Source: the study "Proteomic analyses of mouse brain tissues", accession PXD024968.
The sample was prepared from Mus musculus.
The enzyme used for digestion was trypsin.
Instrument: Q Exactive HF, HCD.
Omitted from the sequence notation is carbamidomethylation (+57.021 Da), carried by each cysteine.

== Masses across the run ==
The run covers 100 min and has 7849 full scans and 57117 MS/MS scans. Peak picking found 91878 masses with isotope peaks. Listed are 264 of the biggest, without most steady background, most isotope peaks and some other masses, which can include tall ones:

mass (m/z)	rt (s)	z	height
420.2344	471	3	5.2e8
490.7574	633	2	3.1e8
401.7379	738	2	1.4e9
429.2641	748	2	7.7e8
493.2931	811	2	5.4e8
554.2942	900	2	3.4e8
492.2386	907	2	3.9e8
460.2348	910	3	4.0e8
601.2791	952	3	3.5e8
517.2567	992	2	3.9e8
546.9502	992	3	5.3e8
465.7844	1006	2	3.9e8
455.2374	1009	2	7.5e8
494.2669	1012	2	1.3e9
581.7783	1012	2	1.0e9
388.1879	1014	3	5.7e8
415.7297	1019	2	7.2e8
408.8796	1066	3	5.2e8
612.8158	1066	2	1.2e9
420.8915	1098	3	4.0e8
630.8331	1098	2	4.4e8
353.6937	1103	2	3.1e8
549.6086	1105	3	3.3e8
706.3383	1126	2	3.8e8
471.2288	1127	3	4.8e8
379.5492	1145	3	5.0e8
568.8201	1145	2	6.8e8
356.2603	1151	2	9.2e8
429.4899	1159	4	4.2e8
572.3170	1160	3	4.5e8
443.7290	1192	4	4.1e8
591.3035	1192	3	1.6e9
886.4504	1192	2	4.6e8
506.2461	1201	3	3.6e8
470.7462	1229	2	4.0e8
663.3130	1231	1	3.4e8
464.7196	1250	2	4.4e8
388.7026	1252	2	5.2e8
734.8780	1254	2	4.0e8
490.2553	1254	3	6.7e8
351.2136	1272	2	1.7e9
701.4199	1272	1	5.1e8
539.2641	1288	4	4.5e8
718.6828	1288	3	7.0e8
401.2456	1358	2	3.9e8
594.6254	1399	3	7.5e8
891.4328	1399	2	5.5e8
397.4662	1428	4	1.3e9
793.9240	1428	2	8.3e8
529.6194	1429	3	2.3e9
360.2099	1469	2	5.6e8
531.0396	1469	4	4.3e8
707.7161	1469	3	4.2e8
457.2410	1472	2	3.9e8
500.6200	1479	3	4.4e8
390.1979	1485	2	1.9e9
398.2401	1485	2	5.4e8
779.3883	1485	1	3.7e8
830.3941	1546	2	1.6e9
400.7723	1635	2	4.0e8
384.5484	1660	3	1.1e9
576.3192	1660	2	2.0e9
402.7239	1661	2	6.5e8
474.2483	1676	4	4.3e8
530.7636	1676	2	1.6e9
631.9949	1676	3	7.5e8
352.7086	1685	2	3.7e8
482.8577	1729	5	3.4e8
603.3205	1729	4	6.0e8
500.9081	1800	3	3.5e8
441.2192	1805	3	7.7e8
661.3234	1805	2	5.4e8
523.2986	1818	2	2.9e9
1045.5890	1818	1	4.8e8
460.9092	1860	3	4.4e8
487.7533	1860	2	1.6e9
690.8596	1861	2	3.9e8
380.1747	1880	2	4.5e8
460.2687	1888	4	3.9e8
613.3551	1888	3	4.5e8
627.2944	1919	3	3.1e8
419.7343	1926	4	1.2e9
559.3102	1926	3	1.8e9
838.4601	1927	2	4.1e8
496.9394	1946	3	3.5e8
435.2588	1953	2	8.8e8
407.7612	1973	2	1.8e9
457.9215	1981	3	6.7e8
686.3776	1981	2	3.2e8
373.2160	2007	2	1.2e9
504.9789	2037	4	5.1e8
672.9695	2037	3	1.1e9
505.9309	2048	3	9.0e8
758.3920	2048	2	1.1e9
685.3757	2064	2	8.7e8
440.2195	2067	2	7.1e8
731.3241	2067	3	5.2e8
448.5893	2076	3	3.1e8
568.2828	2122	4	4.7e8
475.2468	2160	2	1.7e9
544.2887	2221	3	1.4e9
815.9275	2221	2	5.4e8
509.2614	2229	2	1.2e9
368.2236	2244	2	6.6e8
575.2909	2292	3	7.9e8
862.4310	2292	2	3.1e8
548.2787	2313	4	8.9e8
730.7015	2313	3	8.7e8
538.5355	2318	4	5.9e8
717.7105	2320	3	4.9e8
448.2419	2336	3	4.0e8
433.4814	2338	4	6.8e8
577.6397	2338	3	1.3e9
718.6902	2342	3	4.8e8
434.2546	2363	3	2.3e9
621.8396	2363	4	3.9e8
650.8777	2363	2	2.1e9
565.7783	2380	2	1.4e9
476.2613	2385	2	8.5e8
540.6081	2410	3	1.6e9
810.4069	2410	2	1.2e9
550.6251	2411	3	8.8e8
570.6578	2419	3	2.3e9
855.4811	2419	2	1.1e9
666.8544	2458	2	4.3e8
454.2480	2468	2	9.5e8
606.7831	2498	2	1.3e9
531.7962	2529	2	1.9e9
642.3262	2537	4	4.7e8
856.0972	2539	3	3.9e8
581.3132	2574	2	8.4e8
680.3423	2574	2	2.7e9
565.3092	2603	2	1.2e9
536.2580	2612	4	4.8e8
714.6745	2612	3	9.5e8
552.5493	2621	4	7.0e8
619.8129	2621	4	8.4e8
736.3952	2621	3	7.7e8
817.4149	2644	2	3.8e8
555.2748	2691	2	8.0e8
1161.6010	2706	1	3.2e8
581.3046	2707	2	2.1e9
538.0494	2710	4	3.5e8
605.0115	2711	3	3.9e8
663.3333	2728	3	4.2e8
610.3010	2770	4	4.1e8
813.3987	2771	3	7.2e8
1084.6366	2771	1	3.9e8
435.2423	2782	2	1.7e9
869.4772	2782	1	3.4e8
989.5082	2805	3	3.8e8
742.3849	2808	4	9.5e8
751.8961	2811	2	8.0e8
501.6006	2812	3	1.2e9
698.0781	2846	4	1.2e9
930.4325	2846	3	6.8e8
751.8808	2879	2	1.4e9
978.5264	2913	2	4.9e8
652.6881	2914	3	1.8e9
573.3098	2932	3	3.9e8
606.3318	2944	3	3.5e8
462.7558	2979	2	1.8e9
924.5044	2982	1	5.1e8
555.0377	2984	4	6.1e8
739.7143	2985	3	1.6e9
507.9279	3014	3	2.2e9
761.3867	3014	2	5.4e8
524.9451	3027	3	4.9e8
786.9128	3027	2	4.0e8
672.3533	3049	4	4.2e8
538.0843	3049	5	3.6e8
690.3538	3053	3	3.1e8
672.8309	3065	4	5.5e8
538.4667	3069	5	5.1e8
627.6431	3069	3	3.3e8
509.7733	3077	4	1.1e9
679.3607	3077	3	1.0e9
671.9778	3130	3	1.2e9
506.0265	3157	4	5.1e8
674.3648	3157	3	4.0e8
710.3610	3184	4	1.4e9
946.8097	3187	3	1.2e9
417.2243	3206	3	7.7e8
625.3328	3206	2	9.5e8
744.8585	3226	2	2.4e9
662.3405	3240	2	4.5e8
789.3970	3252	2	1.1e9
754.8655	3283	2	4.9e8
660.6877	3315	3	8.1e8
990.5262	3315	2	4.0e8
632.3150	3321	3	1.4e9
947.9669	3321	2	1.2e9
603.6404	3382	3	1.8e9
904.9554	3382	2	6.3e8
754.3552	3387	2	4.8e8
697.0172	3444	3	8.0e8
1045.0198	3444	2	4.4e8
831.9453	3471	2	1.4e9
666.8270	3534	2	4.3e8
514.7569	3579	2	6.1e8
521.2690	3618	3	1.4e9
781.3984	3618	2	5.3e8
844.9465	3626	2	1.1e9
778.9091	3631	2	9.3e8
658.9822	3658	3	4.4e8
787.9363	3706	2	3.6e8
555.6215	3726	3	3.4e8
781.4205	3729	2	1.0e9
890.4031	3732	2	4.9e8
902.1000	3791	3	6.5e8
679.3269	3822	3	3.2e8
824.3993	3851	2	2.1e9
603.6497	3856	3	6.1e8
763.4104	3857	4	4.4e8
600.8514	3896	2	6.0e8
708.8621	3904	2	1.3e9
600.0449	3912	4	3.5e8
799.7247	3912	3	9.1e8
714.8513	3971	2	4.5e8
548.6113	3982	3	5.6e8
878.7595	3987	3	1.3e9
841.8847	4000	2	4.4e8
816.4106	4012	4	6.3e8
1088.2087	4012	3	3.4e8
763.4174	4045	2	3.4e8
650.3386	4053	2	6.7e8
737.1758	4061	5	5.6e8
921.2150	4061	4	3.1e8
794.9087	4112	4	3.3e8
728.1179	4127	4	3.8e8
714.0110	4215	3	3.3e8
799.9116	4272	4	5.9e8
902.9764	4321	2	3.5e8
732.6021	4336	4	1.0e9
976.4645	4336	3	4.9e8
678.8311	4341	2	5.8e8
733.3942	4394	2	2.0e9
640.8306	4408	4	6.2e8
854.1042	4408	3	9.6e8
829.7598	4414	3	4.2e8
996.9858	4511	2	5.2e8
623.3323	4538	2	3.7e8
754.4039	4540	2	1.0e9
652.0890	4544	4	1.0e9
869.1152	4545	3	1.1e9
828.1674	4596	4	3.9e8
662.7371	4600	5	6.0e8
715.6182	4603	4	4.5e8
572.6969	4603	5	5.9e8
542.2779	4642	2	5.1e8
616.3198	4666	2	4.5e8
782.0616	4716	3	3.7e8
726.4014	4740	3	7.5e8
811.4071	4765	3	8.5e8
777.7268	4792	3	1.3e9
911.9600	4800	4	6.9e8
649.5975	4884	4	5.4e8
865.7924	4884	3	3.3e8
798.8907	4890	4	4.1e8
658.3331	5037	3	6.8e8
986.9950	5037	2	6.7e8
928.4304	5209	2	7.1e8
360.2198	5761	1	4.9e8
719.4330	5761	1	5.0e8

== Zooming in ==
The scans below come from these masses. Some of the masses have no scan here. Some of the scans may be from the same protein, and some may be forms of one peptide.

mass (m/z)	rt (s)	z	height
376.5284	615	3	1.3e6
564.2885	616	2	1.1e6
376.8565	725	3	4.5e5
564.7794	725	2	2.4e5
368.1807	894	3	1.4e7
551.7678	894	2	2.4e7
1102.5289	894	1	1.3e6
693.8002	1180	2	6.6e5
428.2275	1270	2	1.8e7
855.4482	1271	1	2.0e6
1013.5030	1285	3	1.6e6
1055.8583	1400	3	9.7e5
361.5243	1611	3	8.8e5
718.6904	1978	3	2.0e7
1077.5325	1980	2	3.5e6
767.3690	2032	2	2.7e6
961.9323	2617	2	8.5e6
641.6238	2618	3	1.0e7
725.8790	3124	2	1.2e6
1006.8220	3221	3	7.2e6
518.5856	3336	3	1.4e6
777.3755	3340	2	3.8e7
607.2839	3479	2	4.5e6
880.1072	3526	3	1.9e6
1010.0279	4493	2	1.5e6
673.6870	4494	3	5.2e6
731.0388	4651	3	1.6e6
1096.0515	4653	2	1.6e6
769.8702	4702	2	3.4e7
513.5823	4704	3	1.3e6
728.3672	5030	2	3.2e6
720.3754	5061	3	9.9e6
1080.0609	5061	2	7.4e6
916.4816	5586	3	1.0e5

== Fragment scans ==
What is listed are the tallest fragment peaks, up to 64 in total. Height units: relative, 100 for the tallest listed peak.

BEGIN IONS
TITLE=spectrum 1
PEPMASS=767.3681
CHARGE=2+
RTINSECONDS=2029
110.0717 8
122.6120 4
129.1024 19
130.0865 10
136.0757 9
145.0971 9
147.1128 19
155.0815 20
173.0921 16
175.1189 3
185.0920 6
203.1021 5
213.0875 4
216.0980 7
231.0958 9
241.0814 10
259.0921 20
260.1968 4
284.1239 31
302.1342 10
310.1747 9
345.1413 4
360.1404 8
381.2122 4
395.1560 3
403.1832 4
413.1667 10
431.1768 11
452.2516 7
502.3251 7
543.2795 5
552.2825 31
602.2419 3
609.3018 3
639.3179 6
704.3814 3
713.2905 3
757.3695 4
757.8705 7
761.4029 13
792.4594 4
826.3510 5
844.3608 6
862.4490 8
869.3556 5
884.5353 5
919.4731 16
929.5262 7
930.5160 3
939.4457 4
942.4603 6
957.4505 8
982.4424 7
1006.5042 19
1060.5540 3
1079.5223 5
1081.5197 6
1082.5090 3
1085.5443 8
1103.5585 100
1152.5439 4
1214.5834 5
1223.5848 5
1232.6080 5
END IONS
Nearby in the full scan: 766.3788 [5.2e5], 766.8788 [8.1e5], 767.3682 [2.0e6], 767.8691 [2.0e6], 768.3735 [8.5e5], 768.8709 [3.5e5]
Ions assigned: 147.1128 = y1 +K | 260.1968 = y2 +I | 502.3251 = y4 +EL | 704.3814 = y6 +SD | 761.4029 = y7 +G | 862.4490 = y8 +T | 919.4731 = y9 +G | 1006.5042 = y10 +S | 1103.5585 = y11 +P | 552.2825 = y11++ | 1232.6080 = y12 +E | 173.0921 = b2 +AT | 302.1342 = b3 +E | 431.1768 = b4 +E | 129.1024 = y1-H2O | 130.0865 = y1-NH3 | 1085.5443 = y11-H2O | 543.2795 = y11-H2O++ | 1214.5834 = y12-H2O | 155.0815 = b2-H2O | 284.1239 = b3-H2O | 413.1667 = b4-H2O | 145.0971 = a2 | 403.1832 = a4 | 185.0920 = internal PS | 203.1021 = internal TE-CO | 213.0875 = internal TE-H2O | 216.0980 = internal GTG | 231.0958 = internal TE | 241.0814 = internal EE-H2O | 259.0921 = internal EE | 360.1404 = internal TEE
Likeliest peptide: ATEEPSGTGSDELIK
ID confidence: very high

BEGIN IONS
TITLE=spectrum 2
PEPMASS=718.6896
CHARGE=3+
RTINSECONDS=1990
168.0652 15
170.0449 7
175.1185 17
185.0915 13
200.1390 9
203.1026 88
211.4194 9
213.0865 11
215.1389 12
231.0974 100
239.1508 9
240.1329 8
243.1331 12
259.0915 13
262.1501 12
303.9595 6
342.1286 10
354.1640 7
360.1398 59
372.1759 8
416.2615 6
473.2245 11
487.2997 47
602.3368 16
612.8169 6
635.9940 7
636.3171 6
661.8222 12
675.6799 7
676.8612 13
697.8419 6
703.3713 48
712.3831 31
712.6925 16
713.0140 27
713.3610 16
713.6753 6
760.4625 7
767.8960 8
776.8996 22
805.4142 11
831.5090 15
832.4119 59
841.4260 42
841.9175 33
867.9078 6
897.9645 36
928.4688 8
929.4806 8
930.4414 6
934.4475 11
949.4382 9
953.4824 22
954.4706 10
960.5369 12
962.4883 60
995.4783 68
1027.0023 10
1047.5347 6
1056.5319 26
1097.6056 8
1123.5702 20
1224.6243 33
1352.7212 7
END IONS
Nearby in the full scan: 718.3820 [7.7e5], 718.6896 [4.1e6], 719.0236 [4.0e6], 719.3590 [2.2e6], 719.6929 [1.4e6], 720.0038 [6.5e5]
Ions assigned: 175.1185 = y1 +R | 776.8996 = y13++ | 841.4260 = y14++ +E | 897.9645 = y15++ +L | 962.4883 = y16++ +E | 675.6799 = y17+++ +T | 231.0974 = b2 +ET | 360.1398 = b3 +E | 473.2245 = b4 +L | 767.8960 = y13-H2O++ | 832.4119 = y14-H2O++ | 953.4824 = y16-H2O++ | 213.0865 = b2-H2O | 342.1286 = b3-H2O | 203.1026 = a2 | 712.6925 = precursor-H2O+++ | 713.0140 = precursor-NH3+++ | 215.1389 = internal EL-CO | 243.1331 = internal EL | 354.1640 = internal ELE-H2O | 372.1759 = internal ELE
Likeliest peptide: ETELELREQLDM(ox)AGARVR with a sodium ion in place of a proton (+21.982 Da) (unlocalised)
ID confidence: low

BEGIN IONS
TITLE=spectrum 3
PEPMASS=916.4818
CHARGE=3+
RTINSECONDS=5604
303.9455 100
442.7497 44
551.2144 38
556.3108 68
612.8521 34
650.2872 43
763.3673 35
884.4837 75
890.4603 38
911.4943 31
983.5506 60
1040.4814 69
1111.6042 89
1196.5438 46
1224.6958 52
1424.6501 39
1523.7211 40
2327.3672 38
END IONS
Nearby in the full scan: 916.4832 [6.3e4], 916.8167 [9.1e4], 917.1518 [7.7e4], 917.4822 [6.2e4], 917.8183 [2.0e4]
Ions assigned: 551.2144 = y4 | 650.2872 = y5 +V | 763.3673 = y6 +L | 1040.4814 = y8 +NY | 1196.5438 = y10 +GV | 1424.6501 = y12 +ID | 1523.7211 = y13 +V | 884.4837 = b8 | 442.7497 = b8++ | 983.5506 = b9 +V | 1111.6042 = b10 +Q | 556.3108 = b10++ | 1224.6958 = b11 +I | 612.8521 = b11++ | 911.4943 = b17++
Likeliest peptide: IGRSEVELVQIVIDGVNYLVDCEK
ID confidence: high

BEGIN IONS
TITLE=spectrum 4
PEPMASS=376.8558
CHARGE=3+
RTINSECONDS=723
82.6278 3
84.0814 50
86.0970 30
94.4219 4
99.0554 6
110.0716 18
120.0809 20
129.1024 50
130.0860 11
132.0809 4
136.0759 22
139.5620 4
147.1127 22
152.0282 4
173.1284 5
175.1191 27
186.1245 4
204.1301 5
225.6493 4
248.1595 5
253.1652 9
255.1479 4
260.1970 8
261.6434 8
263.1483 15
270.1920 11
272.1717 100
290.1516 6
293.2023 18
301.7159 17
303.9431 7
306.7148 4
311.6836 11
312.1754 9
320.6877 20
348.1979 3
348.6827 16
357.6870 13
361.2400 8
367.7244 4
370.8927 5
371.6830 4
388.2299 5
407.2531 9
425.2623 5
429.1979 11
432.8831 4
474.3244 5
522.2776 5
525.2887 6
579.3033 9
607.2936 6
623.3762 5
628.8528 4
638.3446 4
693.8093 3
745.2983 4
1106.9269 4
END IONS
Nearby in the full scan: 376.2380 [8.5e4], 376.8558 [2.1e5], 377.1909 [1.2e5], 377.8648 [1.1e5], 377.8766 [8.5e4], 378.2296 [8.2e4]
Ions assigned: 175.1191 = y1 +R | 272.1717 = y2 +P | 607.2936 = y5 +GYD | 270.1920 = b2 +LR | 407.2531 = b3 +H | 204.1301 = b3++ | 522.2776 = b4 +N(deam) | 261.6434 = b4++ | 579.3033 = b5 +G | 290.1516 = b5++ | 371.6830 = b6++ +Y | 429.1979 = b7++ +D | 255.1479 = y2-NH3 | 253.1652 = b2-NH3 | 86.0970 = imm L/I | 110.0716 = imm H | 136.0759 = imm Y
Likeliest peptide: LRHN(deam)GYDPR
ID confidence: very high

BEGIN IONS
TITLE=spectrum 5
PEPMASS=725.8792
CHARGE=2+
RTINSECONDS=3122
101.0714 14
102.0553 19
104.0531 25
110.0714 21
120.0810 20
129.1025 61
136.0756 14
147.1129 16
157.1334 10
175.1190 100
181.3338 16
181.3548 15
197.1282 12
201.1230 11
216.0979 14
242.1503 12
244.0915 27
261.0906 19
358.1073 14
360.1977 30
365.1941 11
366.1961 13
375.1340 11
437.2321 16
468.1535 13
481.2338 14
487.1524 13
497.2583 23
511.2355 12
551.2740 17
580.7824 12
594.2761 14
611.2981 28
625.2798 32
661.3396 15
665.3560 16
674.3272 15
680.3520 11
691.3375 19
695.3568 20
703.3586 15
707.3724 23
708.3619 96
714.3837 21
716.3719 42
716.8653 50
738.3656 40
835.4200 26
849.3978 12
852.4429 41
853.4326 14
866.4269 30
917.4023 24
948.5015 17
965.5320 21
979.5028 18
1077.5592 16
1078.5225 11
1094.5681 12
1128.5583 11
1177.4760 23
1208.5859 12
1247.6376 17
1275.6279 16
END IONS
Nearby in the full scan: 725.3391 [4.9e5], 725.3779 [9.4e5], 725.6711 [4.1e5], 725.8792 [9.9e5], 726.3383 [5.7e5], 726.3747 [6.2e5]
Ions assigned: none
Likeliest peptide: unidentified

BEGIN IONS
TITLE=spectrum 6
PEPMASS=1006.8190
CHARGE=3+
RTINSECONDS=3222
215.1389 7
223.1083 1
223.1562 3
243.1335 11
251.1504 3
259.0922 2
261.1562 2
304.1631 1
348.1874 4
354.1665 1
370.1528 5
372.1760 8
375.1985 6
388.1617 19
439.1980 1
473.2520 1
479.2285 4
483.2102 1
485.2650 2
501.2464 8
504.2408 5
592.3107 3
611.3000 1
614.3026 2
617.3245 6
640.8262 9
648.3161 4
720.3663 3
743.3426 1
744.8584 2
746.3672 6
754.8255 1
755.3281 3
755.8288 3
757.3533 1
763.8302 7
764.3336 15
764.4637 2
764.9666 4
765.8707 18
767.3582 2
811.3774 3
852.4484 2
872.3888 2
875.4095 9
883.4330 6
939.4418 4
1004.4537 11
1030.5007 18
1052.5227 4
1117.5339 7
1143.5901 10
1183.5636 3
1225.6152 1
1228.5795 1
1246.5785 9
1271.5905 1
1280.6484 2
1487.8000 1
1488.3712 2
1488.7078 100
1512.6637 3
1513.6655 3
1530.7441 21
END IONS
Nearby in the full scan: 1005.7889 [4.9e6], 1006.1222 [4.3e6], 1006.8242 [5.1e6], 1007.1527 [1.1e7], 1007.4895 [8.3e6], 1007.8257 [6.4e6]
Ions assigned: none
Likeliest peptide: no reliable match

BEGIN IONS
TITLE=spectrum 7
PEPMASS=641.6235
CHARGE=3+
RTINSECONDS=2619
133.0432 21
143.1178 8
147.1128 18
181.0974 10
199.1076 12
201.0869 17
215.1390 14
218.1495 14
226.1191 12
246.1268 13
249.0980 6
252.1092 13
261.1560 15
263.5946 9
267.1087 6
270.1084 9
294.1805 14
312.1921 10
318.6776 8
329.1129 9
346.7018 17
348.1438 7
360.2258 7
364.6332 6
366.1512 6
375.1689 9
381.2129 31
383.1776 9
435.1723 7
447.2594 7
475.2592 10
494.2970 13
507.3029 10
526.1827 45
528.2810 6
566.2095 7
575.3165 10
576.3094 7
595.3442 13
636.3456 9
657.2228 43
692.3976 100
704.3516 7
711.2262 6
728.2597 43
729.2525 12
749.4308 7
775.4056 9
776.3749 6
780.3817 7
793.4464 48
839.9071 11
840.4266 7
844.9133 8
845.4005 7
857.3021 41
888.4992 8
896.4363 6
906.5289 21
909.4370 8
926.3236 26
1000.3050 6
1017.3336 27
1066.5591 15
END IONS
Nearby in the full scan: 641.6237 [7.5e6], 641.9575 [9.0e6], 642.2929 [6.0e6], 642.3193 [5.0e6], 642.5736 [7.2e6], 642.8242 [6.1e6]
Ions assigned: 147.1128 = y1 +K | 218.1495 = y2 +A | 381.2129 = y3 +Y | 494.2970 = y4 +I | 595.3442 = y5 +T | 692.3976 = y6 +P | 346.7018 = y6++ | 793.4464 = y7 +T | 906.5289 = y8 +L | 1066.5591 = y9 +C | 252.1092 = b2 +HN | 366.1512 = b3 +N | 526.1827 = b4 +C | 263.5946 = b4++ | 657.2228 = b5 +M | 329.1129 = b5++ | 728.2597 = b6 +A | 364.6332 = b6++ | 857.3021 = b7 +E | 1017.3336 = b8 +C | 348.1438 = b3-H2O | 711.2262 = b6-NH3 | 1000.3050 = b8-NH3 | 181.0974 = internal TP-H2O | 199.1076 = internal TP | 201.0869 = internal AE | 215.1390 = internal LT | 294.1805 = internal LTP-H2O | 312.1921 = internal LTP | 375.1689 = internal CLT | 133.0432 = imm C(cam)
Likeliest peptide: HNNCMAECLTPTIYAK
ID confidence: very high

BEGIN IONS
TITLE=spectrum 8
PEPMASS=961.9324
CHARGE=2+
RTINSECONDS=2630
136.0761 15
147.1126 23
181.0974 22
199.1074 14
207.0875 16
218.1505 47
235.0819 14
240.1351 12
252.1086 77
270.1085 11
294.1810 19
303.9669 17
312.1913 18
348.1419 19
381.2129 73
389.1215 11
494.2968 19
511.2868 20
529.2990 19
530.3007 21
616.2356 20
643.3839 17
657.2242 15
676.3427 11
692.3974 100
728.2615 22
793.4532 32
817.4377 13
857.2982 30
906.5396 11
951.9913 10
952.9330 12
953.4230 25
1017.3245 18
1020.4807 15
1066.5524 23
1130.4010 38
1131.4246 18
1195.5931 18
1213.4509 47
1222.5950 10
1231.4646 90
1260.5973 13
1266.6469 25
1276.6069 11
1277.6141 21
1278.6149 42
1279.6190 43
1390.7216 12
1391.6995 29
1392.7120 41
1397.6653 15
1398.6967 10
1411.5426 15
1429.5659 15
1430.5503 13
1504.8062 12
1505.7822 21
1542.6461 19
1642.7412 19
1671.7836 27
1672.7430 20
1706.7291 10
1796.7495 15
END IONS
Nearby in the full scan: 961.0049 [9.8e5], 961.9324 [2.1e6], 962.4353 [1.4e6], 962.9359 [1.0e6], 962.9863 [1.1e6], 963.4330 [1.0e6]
The same neutral mass as scan 7, in a different charge state and at about the same time. The peaks in common include that scan's y1, y2, y3, y4, y6, y7, y8 and y9.
Ions assigned: 147.1126 = y1 +K | 218.1505 = y2 +A | 381.2129 = y3 +Y | 494.2968 = y4 +I | 692.3974 = y6 +PT | 793.4532 = y7 +T | 906.5396 = y8 +L | 1066.5524 = y9 +C | 1195.5931 = y10 +E | 1266.6469 = y11 +A | 1397.6653 = y12 +M | 1671.7836 = y14 +NC | 252.1086 = b2 +HN | 657.2242 = b5 +NCM | 728.2615 = b6 +A | 857.2982 = b7 +E | 1017.3245 = b8 +C | 1130.4010 = b9 +L | 1231.4646 = b10 +T | 616.2356 = b10++ | 1429.5659 = b12 +PT | 1542.6461 = b13 +I | 235.0819 = b2-NH3 | 348.1419 = b3-H2O | 1213.4509 = b10-H2O | 1411.5426 = b12-H2O | 952.9330 = precursor-H2O++ | 953.4230 = precursor-NH3++ | 181.0974 = internal TP-H2O | 199.1074 = internal TP | 294.1810 = internal LTP-H2O | 312.1913 = internal LTP | 389.1215 = internal NNC | 136.0761 = imm Y
Likeliest peptide: HNNCMAECLTPTIYAK
ID confidence: very high

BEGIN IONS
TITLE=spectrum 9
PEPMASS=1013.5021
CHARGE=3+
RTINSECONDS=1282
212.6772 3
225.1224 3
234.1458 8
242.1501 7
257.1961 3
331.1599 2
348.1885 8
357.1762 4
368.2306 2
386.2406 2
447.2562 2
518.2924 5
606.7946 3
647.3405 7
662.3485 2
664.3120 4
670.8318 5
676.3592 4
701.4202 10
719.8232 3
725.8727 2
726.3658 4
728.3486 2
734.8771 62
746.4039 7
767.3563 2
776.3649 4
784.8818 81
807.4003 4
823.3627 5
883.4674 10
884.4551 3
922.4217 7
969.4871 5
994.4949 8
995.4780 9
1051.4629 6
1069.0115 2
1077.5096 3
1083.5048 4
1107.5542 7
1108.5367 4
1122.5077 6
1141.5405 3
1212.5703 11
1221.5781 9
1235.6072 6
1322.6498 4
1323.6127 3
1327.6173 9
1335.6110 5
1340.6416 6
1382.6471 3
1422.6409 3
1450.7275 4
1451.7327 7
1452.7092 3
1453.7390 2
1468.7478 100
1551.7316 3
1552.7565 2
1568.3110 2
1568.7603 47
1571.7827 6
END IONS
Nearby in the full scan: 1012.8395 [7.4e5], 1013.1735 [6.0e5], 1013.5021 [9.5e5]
Ions assigned: none
Likeliest peptide: unidentified

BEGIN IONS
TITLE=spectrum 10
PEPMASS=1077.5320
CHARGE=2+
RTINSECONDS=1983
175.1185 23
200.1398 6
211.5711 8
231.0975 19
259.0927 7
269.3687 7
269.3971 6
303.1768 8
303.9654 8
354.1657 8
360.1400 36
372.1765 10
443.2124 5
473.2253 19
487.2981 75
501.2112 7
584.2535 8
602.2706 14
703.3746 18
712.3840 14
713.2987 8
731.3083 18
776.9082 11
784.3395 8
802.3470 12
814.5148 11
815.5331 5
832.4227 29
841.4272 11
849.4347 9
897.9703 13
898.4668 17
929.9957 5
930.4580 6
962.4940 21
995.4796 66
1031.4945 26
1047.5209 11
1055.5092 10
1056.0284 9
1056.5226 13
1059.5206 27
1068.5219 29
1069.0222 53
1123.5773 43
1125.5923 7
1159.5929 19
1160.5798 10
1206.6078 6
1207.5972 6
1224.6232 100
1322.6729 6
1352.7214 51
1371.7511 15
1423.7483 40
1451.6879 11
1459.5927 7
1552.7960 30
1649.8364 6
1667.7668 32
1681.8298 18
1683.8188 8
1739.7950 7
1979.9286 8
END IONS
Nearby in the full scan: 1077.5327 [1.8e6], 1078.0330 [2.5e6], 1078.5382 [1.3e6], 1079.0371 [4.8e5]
Ions assigned: 175.1185 = y1 +R | 1552.7960 = y13 | 776.9082 = y13++ | 1681.8298 = y14 +E | 841.4272 = y14++ | 897.9703 = y15++ +L | 962.4940 = y16++ +E | 231.0975 = b2 +ET | 360.1400 = b3 +E | 473.2253 = b4 +L | 602.2706 = b5 +E | 1979.9286 = b17 | 832.4227 = y14-H2O++ | 584.2535 = b5-H2O | 1068.5219 = precursor-H2O++ | 1069.0222 = precursor-NH3++ | 354.1657 = internal ELE-H2O | 372.1765 = internal ELE | 898.4668 = y15++ 13C
Likeliest peptide: ETELELREQLDM(ox)AGARVR + a sodium ion in place of a proton (+21.982 Da) (site open)
ID confidence: low

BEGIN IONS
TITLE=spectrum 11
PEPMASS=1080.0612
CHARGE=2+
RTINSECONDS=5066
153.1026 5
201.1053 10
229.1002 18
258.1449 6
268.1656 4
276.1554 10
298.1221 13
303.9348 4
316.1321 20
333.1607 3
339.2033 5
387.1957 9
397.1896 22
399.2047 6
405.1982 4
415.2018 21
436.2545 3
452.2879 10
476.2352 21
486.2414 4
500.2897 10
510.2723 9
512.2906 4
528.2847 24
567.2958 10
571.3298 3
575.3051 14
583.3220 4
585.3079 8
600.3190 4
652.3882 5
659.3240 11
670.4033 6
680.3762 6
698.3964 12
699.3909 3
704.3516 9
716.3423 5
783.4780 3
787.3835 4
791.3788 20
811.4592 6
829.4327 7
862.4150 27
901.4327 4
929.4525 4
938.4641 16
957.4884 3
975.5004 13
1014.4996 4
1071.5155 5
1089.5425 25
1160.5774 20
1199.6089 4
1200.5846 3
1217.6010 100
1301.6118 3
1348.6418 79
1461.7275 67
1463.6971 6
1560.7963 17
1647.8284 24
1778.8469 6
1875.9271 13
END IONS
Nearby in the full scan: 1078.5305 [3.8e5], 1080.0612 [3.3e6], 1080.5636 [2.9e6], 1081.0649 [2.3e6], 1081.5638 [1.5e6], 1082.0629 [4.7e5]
Ions assigned: 276.1554 = y2 +EK | 405.1982 = y3 +E | 476.2352 = y4 +A | 575.3051 = y5 +V | 704.3516 = y6 +E | 791.3788 = y7 +S | 862.4150 = y8 +A | 975.5004 = y9 +I | 1089.5425 = y10 +N | 1160.5774 = y11 +A | 1217.6010 = y12 +G | 1348.6418 = y13 +M | 1461.7275 = y14 +L | 1560.7963 = y15 +V | 1647.8284 = y16 +S | 1875.9271 = y18 +PM | 938.4641 = y18++ | 512.2906 = b5 | 698.3964 = b7 +SV | 258.1449 = y2-H2O | 957.4884 = y9-H2O | 1200.5846 = y12-NH3 | 929.4525 = y18-H2O++ | 153.1026 = b2-H2O | 680.3762 = b7-H2O | 201.1053 = internal PM-CO | 229.1002 = internal PM | 268.1656 = internal GIP | 298.1221 = internal PMS-H2O | 316.1321 = internal PMS | 399.2047 = internal GIPM | 415.2018 = internal PMSV | 528.2847 = internal PMSVL | 659.3240 = internal PMSVLM
Likeliest peptide: LGIPMSVLMGANIASEVAEEK
ID confidence: very high

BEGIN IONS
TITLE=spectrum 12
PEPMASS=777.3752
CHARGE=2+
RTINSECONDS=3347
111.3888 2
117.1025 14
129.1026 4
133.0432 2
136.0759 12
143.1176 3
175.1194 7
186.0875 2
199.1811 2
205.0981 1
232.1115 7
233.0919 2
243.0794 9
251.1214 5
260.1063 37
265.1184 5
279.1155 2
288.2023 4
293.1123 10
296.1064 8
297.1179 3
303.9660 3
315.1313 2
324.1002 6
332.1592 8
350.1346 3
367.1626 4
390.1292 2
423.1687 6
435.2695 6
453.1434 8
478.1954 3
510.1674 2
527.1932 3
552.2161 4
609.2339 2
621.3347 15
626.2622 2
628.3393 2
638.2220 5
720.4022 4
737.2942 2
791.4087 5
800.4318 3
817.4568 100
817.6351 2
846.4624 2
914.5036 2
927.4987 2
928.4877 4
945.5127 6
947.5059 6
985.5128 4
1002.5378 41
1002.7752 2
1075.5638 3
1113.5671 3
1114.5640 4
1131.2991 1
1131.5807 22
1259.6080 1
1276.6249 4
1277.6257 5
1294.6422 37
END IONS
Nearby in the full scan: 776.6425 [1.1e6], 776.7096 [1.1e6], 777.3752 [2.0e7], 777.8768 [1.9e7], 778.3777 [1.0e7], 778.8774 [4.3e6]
Ions assigned: 175.1194 = y1 +R | 288.2023 = y2 +I | 435.2695 = y3 +F | 621.3347 = y5 +GE | 720.4022 = y6 +V | 817.4568 = y7 +P | 945.5127 = y8 +Q | 1002.5378 = y9 +G | 1131.5807 = y10 +E | 1294.6422 = y11 +Y | 260.1063 = b2 +VC | 423.1687 = b3 +Y | 552.2161 = b4 +E | 609.2339 = b5 +G | 737.2942 = b6 +Q | 800.4318 = y7-NH3 | 927.4987 = y8-H2O | 928.4877 = y8-NH3 | 985.5128 = y9-NH3 | 1113.5671 = y10-H2O | 1114.5640 = y10-NH3 | 1276.6249 = y11-H2O | 1277.6257 = y11-NH3 | 232.1115 = a2 | 186.0875 = internal GQ | 265.1184 = internal YE-CO | 293.1123 = internal YE | 296.1064 = internal CY-CO | 297.1179 = internal EGQ-H2O | 315.1313 = internal EGQ | 324.1002 = internal CY | 350.1346 = internal YEG | 453.1434 = internal CYE | 478.1954 = internal YEGQ | 510.1674 = internal CYEG | 133.0432 = imm C(cam) | 136.0759 = imm Y
Likeliest peptide: VCYEGQPVGEFIR
ID confidence: very high

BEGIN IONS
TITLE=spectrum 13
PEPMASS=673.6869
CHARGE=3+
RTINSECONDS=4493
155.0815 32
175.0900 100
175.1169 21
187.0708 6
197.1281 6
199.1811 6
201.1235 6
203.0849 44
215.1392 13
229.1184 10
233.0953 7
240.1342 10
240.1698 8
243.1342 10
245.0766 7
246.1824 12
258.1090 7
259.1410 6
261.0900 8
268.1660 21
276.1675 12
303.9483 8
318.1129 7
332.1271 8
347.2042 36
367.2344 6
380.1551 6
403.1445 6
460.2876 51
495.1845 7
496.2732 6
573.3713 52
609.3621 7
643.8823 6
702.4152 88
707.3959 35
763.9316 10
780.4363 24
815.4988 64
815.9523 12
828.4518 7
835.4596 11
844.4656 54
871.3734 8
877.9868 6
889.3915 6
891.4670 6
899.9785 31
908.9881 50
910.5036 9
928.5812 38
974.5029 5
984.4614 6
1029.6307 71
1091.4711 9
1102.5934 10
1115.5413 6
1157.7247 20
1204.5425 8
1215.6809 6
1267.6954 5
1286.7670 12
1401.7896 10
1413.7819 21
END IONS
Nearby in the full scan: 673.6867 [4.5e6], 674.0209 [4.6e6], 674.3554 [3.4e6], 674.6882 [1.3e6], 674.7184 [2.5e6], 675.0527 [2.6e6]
Ions assigned: 175.1169 = y1 +R | 276.1675 = y2 +T | 347.2042 = y3 +A | 460.2876 = y4 +L | 573.3713 = y5 +I | 702.4152 = y6 +E | 815.4988 = y7 +I | 928.5812 = y8 +L | 1029.6307 = y9 +T | 1157.7247 = y10 +K | 1286.7670 = y11 +E | 643.8823 = y11++ | 1401.7896 = y12 +D | 780.4363 = y14++ +GT | 815.9523 = y15++ +A | 844.4656 = y16++ +G | 908.9881 = y17++ +E | 974.5029 = y18++ +M | 203.0849 = b2 +AM | 332.1271 = b3 +E | 1091.4711 = b11 | 1204.5425 = b12 +L | 259.1410 = y2-NH3 | 835.4596 = y16-H2O++ | 899.9785 = y17-H2O++ | 175.0900 = a2 | 187.0708 = internal EG | 197.1281 = internal TL-H2O | 215.1392 = internal TL | 233.0953 = internal ME-CO | 243.1342 = internal IE | 245.0766 = internal DE | 258.1090 = internal EGA | 261.0900 = internal ME | 318.1129 = internal MEG | 403.1445 = internal GTDE
Likeliest peptide: AMEGAGTDEKTLIEILATR
ID confidence: very high

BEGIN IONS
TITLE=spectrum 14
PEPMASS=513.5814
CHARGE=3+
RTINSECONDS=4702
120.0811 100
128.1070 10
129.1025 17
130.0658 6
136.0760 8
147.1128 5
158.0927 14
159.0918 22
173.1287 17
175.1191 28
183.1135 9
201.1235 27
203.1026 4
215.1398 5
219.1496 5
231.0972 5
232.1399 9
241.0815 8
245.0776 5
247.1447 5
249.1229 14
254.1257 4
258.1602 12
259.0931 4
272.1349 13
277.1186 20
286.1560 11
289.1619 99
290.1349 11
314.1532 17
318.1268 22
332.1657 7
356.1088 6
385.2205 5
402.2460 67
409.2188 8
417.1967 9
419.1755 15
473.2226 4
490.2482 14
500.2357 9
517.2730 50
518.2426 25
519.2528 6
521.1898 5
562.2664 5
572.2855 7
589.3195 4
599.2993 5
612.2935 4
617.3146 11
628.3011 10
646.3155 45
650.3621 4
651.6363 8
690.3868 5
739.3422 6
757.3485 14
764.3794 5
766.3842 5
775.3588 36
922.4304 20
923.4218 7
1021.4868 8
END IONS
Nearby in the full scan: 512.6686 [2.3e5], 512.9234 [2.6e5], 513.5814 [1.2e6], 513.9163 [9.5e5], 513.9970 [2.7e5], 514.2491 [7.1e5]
Ions assigned: 175.1191 = y1 +R | 232.1399 = y2 +G | 289.1619 = y3 +G | 402.2460 = y4 +I | 517.2730 = y5 +D | 646.3155 = y6 +E | 775.3588 = y7 +E | 922.4304 = y8 +F | 1021.4868 = y9 +V | 201.1235 = b2 +VT | 332.1657 = b3 +M | 518.2426 = b4 +W | 617.3146 = b5 +V | 764.3794 = b6 +F | 158.0927 = y1-NH3 | 272.1349 = y3-NH3 | 385.2205 = y4-NH3 | 628.3011 = y6-H2O | 757.3485 = y7-H2O | 183.1135 = b2-H2O | 314.1532 = b3-H2O | 500.2357 = b4-H2O | 599.2993 = b5-H2O | 173.1287 = a2 | 490.2482 = a4 | 589.3195 = a5 | 219.1496 = internal VF-CO | 231.0972 = internal EE-CO | 241.0815 = internal EE-H2O | 245.0776 = internal ED | 247.1447 = internal VF | 249.1229 = internal FE-CO | 258.1602 = internal WV-CO | 259.0931 = internal EE | 277.1186 = internal FE | 286.1560 = internal WV | 290.1349 = internal MW-CO | 318.1268 = internal MW | 417.1967 = internal MWV | 419.1755 = internal TMW | 521.1898 = internal FEED | 562.2664 = internal WVFE | 120.0811 = imm F | 159.0918 = imm W
Likeliest peptide: VTMWVFEEDIGGR
ID confidence: very high

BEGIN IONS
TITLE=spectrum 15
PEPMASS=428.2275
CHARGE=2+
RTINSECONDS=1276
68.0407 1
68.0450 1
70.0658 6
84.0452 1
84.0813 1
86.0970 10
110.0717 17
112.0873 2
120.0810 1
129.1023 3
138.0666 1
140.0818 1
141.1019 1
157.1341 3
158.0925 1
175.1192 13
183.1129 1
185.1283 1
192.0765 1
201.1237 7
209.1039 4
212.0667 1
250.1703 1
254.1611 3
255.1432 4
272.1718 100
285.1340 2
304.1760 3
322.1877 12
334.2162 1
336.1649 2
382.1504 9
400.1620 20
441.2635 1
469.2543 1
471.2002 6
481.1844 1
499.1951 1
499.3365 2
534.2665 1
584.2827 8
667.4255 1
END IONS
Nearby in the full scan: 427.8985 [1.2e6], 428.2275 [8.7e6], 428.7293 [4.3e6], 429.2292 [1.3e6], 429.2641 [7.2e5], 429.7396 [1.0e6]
Ions assigned: 175.1192 = y1 +R | 272.1718 = y2 +P | 534.2665 = y4 +FD | 336.1649 = y5++ +H | 185.1283 = b2 +LA | 322.1877 = b3 +H | 469.2543 = b4 +F | 584.2827 = b5 +D | 158.0925 = y1-NH3 | 254.1611 = y2-H2O | 255.1432 = y2-NH3 | 304.1760 = b3-H2O | 157.1341 = a2 | 441.2635 = a4 | 209.1039 = internal AH | 285.1340 = internal HF | 400.1620 = internal HFD | 471.2002 = internal AHFD | 70.0658 = imm P | 86.0970 = imm L/I | 110.0717 = imm H | 112.0873 = imm R-NH3 | 120.0810 = imm F
Likeliest peptide: LAHFDPR
ID confidence: very high

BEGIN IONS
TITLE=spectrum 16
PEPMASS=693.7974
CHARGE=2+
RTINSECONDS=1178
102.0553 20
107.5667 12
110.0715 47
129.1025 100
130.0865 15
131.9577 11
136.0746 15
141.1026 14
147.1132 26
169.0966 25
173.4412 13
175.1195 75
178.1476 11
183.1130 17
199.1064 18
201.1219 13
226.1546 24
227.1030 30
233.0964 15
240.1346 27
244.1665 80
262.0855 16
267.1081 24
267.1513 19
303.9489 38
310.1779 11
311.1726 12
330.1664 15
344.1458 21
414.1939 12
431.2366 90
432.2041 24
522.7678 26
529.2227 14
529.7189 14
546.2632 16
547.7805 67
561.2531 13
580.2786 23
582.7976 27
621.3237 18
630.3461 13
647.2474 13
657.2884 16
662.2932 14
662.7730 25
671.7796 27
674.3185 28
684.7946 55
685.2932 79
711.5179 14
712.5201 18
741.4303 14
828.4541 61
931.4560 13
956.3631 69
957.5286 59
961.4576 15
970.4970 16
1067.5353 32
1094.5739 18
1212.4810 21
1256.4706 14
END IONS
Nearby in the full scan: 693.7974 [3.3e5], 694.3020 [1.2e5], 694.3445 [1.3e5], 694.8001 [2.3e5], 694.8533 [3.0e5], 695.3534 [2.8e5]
Ions assigned: 175.1195 = y1 +R | 431.2366 = y3 +QQ | 546.2632 = y4 +D | 674.3185 = y5 +Q | 529.2227 = y8++ +MTE(na) | 201.1219 = b2 +LS | 330.1664 = b3 +E | 956.3631 = b8 | 1212.4810 = b10 +QQ | 657.2884 = y5-NH3 | 183.1130 = b2-H2O | 684.7946 = precursor-H2O++ | 685.2932 = precursor-NH3++ | 102.0553 = imm E
Likeliest peptide: LSEMTEQDQQR, carrying a sodium ion in place of a proton (+21.982 Da) at an undetermined site
ID confidence: high

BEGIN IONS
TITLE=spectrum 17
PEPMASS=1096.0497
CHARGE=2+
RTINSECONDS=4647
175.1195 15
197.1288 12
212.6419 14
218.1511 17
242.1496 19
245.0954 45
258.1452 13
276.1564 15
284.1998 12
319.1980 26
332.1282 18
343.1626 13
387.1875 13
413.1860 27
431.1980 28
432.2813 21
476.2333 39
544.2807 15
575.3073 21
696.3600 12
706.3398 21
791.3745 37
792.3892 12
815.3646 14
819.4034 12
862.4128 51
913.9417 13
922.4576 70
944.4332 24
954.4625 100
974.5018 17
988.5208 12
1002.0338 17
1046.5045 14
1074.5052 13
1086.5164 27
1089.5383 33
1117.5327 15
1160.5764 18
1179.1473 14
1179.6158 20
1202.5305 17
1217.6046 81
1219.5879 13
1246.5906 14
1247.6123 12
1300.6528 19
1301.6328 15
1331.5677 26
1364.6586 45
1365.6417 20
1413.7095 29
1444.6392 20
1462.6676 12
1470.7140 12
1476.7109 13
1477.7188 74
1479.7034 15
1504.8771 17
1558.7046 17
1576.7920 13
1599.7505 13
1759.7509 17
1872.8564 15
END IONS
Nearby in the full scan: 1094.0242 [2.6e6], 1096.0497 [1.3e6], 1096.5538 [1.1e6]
Relative to scan 11, the neutral mass is about 31.98 Da heavier. The peaks in common include scan 11's y2, y4, y5, y7, y8, y10, y11 and y12. Shifted by that mass, divided by the ion's charge: that scan's y18++ to 954.4625.
Ions assigned: 276.1564 = y2 +EK | 476.2333 = y4 +AE | 575.3073 = y5 +V | 791.3745 = y7 +SE | 862.4128 = y8 +A | 1089.5383 = y10 +NI | 1160.5764 = y11 +A | 1217.6046 = y12 +G | 1364.6586 = y13 +M(ox) | 1477.7188 = y14 +L | 1576.7920 = y15 +V | 954.4625 = y18++ +PM(ox)S | 284.1998 = b3 +LGI | 974.5018 = b9 | 258.1452 = y2-H2O | 387.1875 = y3-H2O | 922.4576 = y18-CH4SO++ | 1470.7140 = b15-NH3 | 1599.7505 = b16-NH3 | 245.0954 = internal PM(ox) | 332.1282 = internal PM(ox)S | 431.1980 = internal PM(ox)SV | 544.2807 = internal PM(ox)SVL
Likeliest peptide: LGIPM(ox)SVLM(ox)GANIASEVAEEK
ID confidence: very high

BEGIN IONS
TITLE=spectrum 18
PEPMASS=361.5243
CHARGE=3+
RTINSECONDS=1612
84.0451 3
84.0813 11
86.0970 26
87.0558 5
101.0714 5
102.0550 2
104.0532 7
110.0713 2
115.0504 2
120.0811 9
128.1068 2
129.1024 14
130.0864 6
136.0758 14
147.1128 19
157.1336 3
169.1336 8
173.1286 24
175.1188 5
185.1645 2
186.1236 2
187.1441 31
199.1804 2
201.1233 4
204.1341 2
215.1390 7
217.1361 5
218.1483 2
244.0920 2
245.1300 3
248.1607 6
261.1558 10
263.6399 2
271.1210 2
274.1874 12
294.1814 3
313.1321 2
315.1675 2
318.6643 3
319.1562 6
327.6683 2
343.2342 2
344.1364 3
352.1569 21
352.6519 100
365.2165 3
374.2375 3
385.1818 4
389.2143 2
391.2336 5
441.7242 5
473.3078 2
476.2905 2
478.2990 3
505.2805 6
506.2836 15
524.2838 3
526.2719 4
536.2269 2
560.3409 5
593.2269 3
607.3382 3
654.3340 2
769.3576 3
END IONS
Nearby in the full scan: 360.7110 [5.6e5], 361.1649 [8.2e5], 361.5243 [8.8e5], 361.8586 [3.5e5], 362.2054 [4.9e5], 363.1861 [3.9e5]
Ions assigned: 175.1188 = y1 +R | 274.1874 = y2 +V | 389.2143 = y3 +D | 526.2719 = y4 +H | 263.6399 = y4++ | 654.3340 = y5 +Q | 327.6683 = y5++ | 769.3576 = y6 +D | 385.1818 = y6++ | 441.7242 = y7++ +L | 201.1233 = b2 +SI | 318.6643 = y5-H2O++ | 319.1562 = y5-NH3++ | 173.1286 = a2 | 84.0451 = imm Q-NH3 | 86.0970 = imm L/I | 101.0714 = imm Q | 110.0713 = imm H
Likeliest peptide: SILDQHDVR
ID confidence: very high

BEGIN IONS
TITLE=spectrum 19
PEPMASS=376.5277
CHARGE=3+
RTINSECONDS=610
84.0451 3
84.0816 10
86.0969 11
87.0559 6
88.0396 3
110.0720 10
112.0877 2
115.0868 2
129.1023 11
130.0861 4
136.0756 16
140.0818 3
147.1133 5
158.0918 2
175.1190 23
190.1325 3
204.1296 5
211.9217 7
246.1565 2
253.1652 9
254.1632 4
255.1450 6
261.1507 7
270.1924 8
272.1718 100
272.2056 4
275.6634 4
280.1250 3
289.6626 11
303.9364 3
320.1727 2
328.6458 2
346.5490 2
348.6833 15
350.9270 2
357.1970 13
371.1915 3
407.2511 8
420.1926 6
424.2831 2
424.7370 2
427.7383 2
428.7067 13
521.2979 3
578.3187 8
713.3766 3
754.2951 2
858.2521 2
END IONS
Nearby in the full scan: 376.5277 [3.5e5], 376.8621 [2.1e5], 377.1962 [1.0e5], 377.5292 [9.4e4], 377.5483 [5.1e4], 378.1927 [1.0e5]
Against scan 4, the neutral mass is about 0.98 Da lighter. Shared peaks include scan 4's b2, b3, b3++, y1 and y2. Moved by the same mass, divided by the ion's charge: that scan's b4 to 521.2979, b4++ to 261.1507, b5 to 578.3187, b5++ to 289.6626, b6++ to 371.1915.
Ions assigned: 175.1190 = y1 +R | 272.1718 = y2 +P | 270.1924 = b2 +LR | 407.2511 = b3 +H | 204.1296 = b3++ | 521.2979 = b4 +N | 261.1507 = b4++ | 578.3187 = b5 +G | 289.6626 = b5++ | 371.1915 = b6++ +Y | 428.7067 = b7++ +D | 158.0918 = y1-NH3 | 254.1632 = y2-H2O | 255.1450 = y2-NH3 | 253.1652 = b2-NH3 | 420.1926 = b7-NH3++ | 86.0969 = imm L/I | 87.0559 = imm N | 88.0396 = imm D | 110.0720 = imm H | 112.0877 = imm R-NH3 | 136.0756 = imm Y
Likeliest peptide: LRHNGYDPR
ID confidence: very high

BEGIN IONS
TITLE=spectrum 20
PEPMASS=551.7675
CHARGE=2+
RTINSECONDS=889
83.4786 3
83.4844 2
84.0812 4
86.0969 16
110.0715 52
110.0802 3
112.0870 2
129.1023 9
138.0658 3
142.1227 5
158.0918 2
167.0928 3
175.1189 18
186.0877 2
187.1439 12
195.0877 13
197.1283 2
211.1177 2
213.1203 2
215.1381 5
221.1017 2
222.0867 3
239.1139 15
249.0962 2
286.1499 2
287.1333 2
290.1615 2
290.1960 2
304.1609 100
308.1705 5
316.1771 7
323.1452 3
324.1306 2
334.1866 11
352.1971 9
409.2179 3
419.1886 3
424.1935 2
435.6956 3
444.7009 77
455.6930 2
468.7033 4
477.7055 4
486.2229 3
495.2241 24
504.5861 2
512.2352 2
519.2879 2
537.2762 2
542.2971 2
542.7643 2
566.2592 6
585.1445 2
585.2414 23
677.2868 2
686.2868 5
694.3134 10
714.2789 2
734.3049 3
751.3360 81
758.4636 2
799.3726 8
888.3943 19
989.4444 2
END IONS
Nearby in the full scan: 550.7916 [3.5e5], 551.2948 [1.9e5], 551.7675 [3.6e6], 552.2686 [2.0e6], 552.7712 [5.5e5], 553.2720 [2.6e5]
Ions assigned: 175.1189 = y1 +R | 304.1609 = y2 +E | 419.1886 = y3 +D | 566.2592 = y4 +F | 694.3134 = y5 +Q | 751.3360 = y6 +G | 888.3943 = y7 +H | 444.7009 = y7++ | 989.4444 = y8 +T | 495.2241 = y8++ | 215.1381 = b2 +IT | 352.1971 = b3 +H | 409.2179 = b4 +G | 537.2762 = b5 +Q | 799.3726 = b7 +FD | 158.0918 = y1-NH3 | 286.1499 = y2-H2O | 287.1333 = y2-NH3 | 677.2868 = y5-NH3 | 734.3049 = y6-NH3 | 435.6956 = y7-H2O++ | 486.2229 = y8-H2O++ | 197.1283 = b2-H2O | 334.1866 = b3-H2O | 187.1439 = a2 | 542.7643 = precursor-H2O++ | 167.0928 = internal HG-CO | 186.0877 = internal GQ | 195.0877 = internal HG | 211.1177 = internal TH-CO | 221.1017 = internal TH-H2O | 239.1139 = internal TH | 323.1452 = internal HGQ | 424.1935 = internal THGQ | 86.0969 = imm L/I | 110.0715 = imm H | 112.0870 = imm R-NH3
Likeliest peptide: ITHGQFDER
ID confidence: very high

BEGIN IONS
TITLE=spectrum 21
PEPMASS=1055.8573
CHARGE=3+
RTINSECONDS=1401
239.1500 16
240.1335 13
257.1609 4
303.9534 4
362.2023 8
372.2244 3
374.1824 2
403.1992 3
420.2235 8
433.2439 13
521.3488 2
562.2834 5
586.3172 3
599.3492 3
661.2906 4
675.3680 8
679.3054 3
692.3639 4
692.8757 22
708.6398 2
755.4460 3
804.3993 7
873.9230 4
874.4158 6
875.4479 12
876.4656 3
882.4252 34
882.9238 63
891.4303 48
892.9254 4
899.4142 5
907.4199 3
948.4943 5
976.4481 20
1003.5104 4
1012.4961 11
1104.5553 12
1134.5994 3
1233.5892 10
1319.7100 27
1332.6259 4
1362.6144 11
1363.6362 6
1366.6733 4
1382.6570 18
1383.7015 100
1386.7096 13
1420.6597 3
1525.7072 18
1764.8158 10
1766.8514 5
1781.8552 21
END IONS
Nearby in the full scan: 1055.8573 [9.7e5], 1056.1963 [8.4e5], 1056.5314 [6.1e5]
Ions assigned: none
Likeliest peptide: unassigned

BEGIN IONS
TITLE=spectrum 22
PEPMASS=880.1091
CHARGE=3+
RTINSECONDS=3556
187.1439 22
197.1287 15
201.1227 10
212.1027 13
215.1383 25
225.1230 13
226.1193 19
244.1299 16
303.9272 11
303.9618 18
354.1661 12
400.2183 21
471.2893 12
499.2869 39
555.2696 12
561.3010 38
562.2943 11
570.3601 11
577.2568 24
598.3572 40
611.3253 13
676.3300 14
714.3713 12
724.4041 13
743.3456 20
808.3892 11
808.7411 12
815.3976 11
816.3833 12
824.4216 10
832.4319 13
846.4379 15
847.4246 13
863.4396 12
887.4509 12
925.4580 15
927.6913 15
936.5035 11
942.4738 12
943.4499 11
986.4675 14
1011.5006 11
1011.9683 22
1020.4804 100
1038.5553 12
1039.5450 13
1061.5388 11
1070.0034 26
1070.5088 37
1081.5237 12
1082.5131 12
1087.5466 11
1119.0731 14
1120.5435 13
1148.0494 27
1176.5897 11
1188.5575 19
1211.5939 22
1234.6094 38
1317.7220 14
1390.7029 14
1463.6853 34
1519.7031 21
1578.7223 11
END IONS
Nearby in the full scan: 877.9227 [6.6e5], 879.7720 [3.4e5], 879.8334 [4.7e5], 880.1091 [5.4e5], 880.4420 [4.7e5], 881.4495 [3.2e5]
Ions assigned: none
Likeliest peptide: no reliable match

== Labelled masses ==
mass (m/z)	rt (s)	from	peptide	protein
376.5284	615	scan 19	LRHNGYDPR	Ckmt2
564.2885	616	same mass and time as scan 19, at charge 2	LRHNGYDPR	Ckmt2
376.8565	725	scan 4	LRHN(deam)GYDPR	Ckmt2
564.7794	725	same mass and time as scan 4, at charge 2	LRHN(deam)GYDPR	Ckmt2
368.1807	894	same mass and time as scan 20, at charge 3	ITHGQFDER	Ckmt2
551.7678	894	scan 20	ITHGQFDER	Ckmt2
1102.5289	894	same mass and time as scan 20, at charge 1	ITHGQFDER	Ckmt2
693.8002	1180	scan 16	LSEMTEQDQQR with a sodium ion in place of a proton (+21.982 Da) (unlocalised)	Ckmt2
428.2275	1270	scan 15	LAHFDPR	Gpd1
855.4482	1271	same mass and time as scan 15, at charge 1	LAHFDPR	Gpd1
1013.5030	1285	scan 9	unknown	-
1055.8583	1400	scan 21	unknown	-
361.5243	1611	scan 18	SILDQHDVR	Prxl2b
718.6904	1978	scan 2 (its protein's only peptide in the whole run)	ETELELREQLDM(ox)AGARVR with a sodium ion in place of a proton (+21.982 Da) (unlocalised) (only a guess)	Dctn1, if the peptide is right (rests on one peptide)
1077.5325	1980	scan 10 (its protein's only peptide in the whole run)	ETELELREQLDM(ox)AGARVR + a sodium ion in place of a proton (+21.982 Da) (site open) (only a guess)	Dctn1, if the peptide is right (rests on one peptide)
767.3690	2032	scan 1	ATEEPSGTGSDELIK	Cavin1
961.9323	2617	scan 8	HNNCMAECLTPTIYAK	Ckmt2
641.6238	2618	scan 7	HNNCMAECLTPTIYAK	Ckmt2
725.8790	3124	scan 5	unknown	-
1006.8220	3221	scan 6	unknown	-
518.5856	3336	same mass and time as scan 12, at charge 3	VCYEGQPVGEFIR	Gpd1
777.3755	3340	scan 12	VCYEGQPVGEFIR	Gpd1
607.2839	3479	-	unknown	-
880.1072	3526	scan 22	unknown	-
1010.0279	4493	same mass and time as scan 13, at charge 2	AMEGAGTDEKTLIEILATR	Anxa6
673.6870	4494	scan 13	AMEGAGTDEKTLIEILATR	Anxa6
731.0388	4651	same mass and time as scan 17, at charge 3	LGIPM(ox)SVLM(ox)GANIASEVAEEK	Gpd1
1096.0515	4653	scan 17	LGIPM(ox)SVLM(ox)GANIASEVAEEK	Gpd1
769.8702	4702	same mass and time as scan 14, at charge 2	VTMWVFEEDIGGR	Gpd1
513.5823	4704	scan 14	VTMWVFEEDIGGR	Gpd1
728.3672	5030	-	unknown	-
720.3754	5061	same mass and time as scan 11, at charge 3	LGIPMSVLMGANIASEVAEEK	Gpd1
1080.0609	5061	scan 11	LGIPMSVLMGANIASEVAEEK	Gpd1
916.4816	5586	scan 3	IGRSEVELVQIVIDGVNYLVDCEK	Ckmt2

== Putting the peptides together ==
- Scans 3, 4, 7, 8, 16, 19 and 20: 5 peptides of Creatine kinase S-type, mitochondrial (Ckmt2, Q6P8J7). These scans cover residues 60-75, 129-137, 150-158, 210-220 and 376-399 of its 419 residues.
- Scans 11, 12, 14, 15 and 17: 4 peptides of Glycerol-3-phosphate dehydrogenase [NAD(+)], cytoplasmic (Gpd1, P13707). These scans cover residues 29-48, 140-160 and 328-340 of its 349 residues.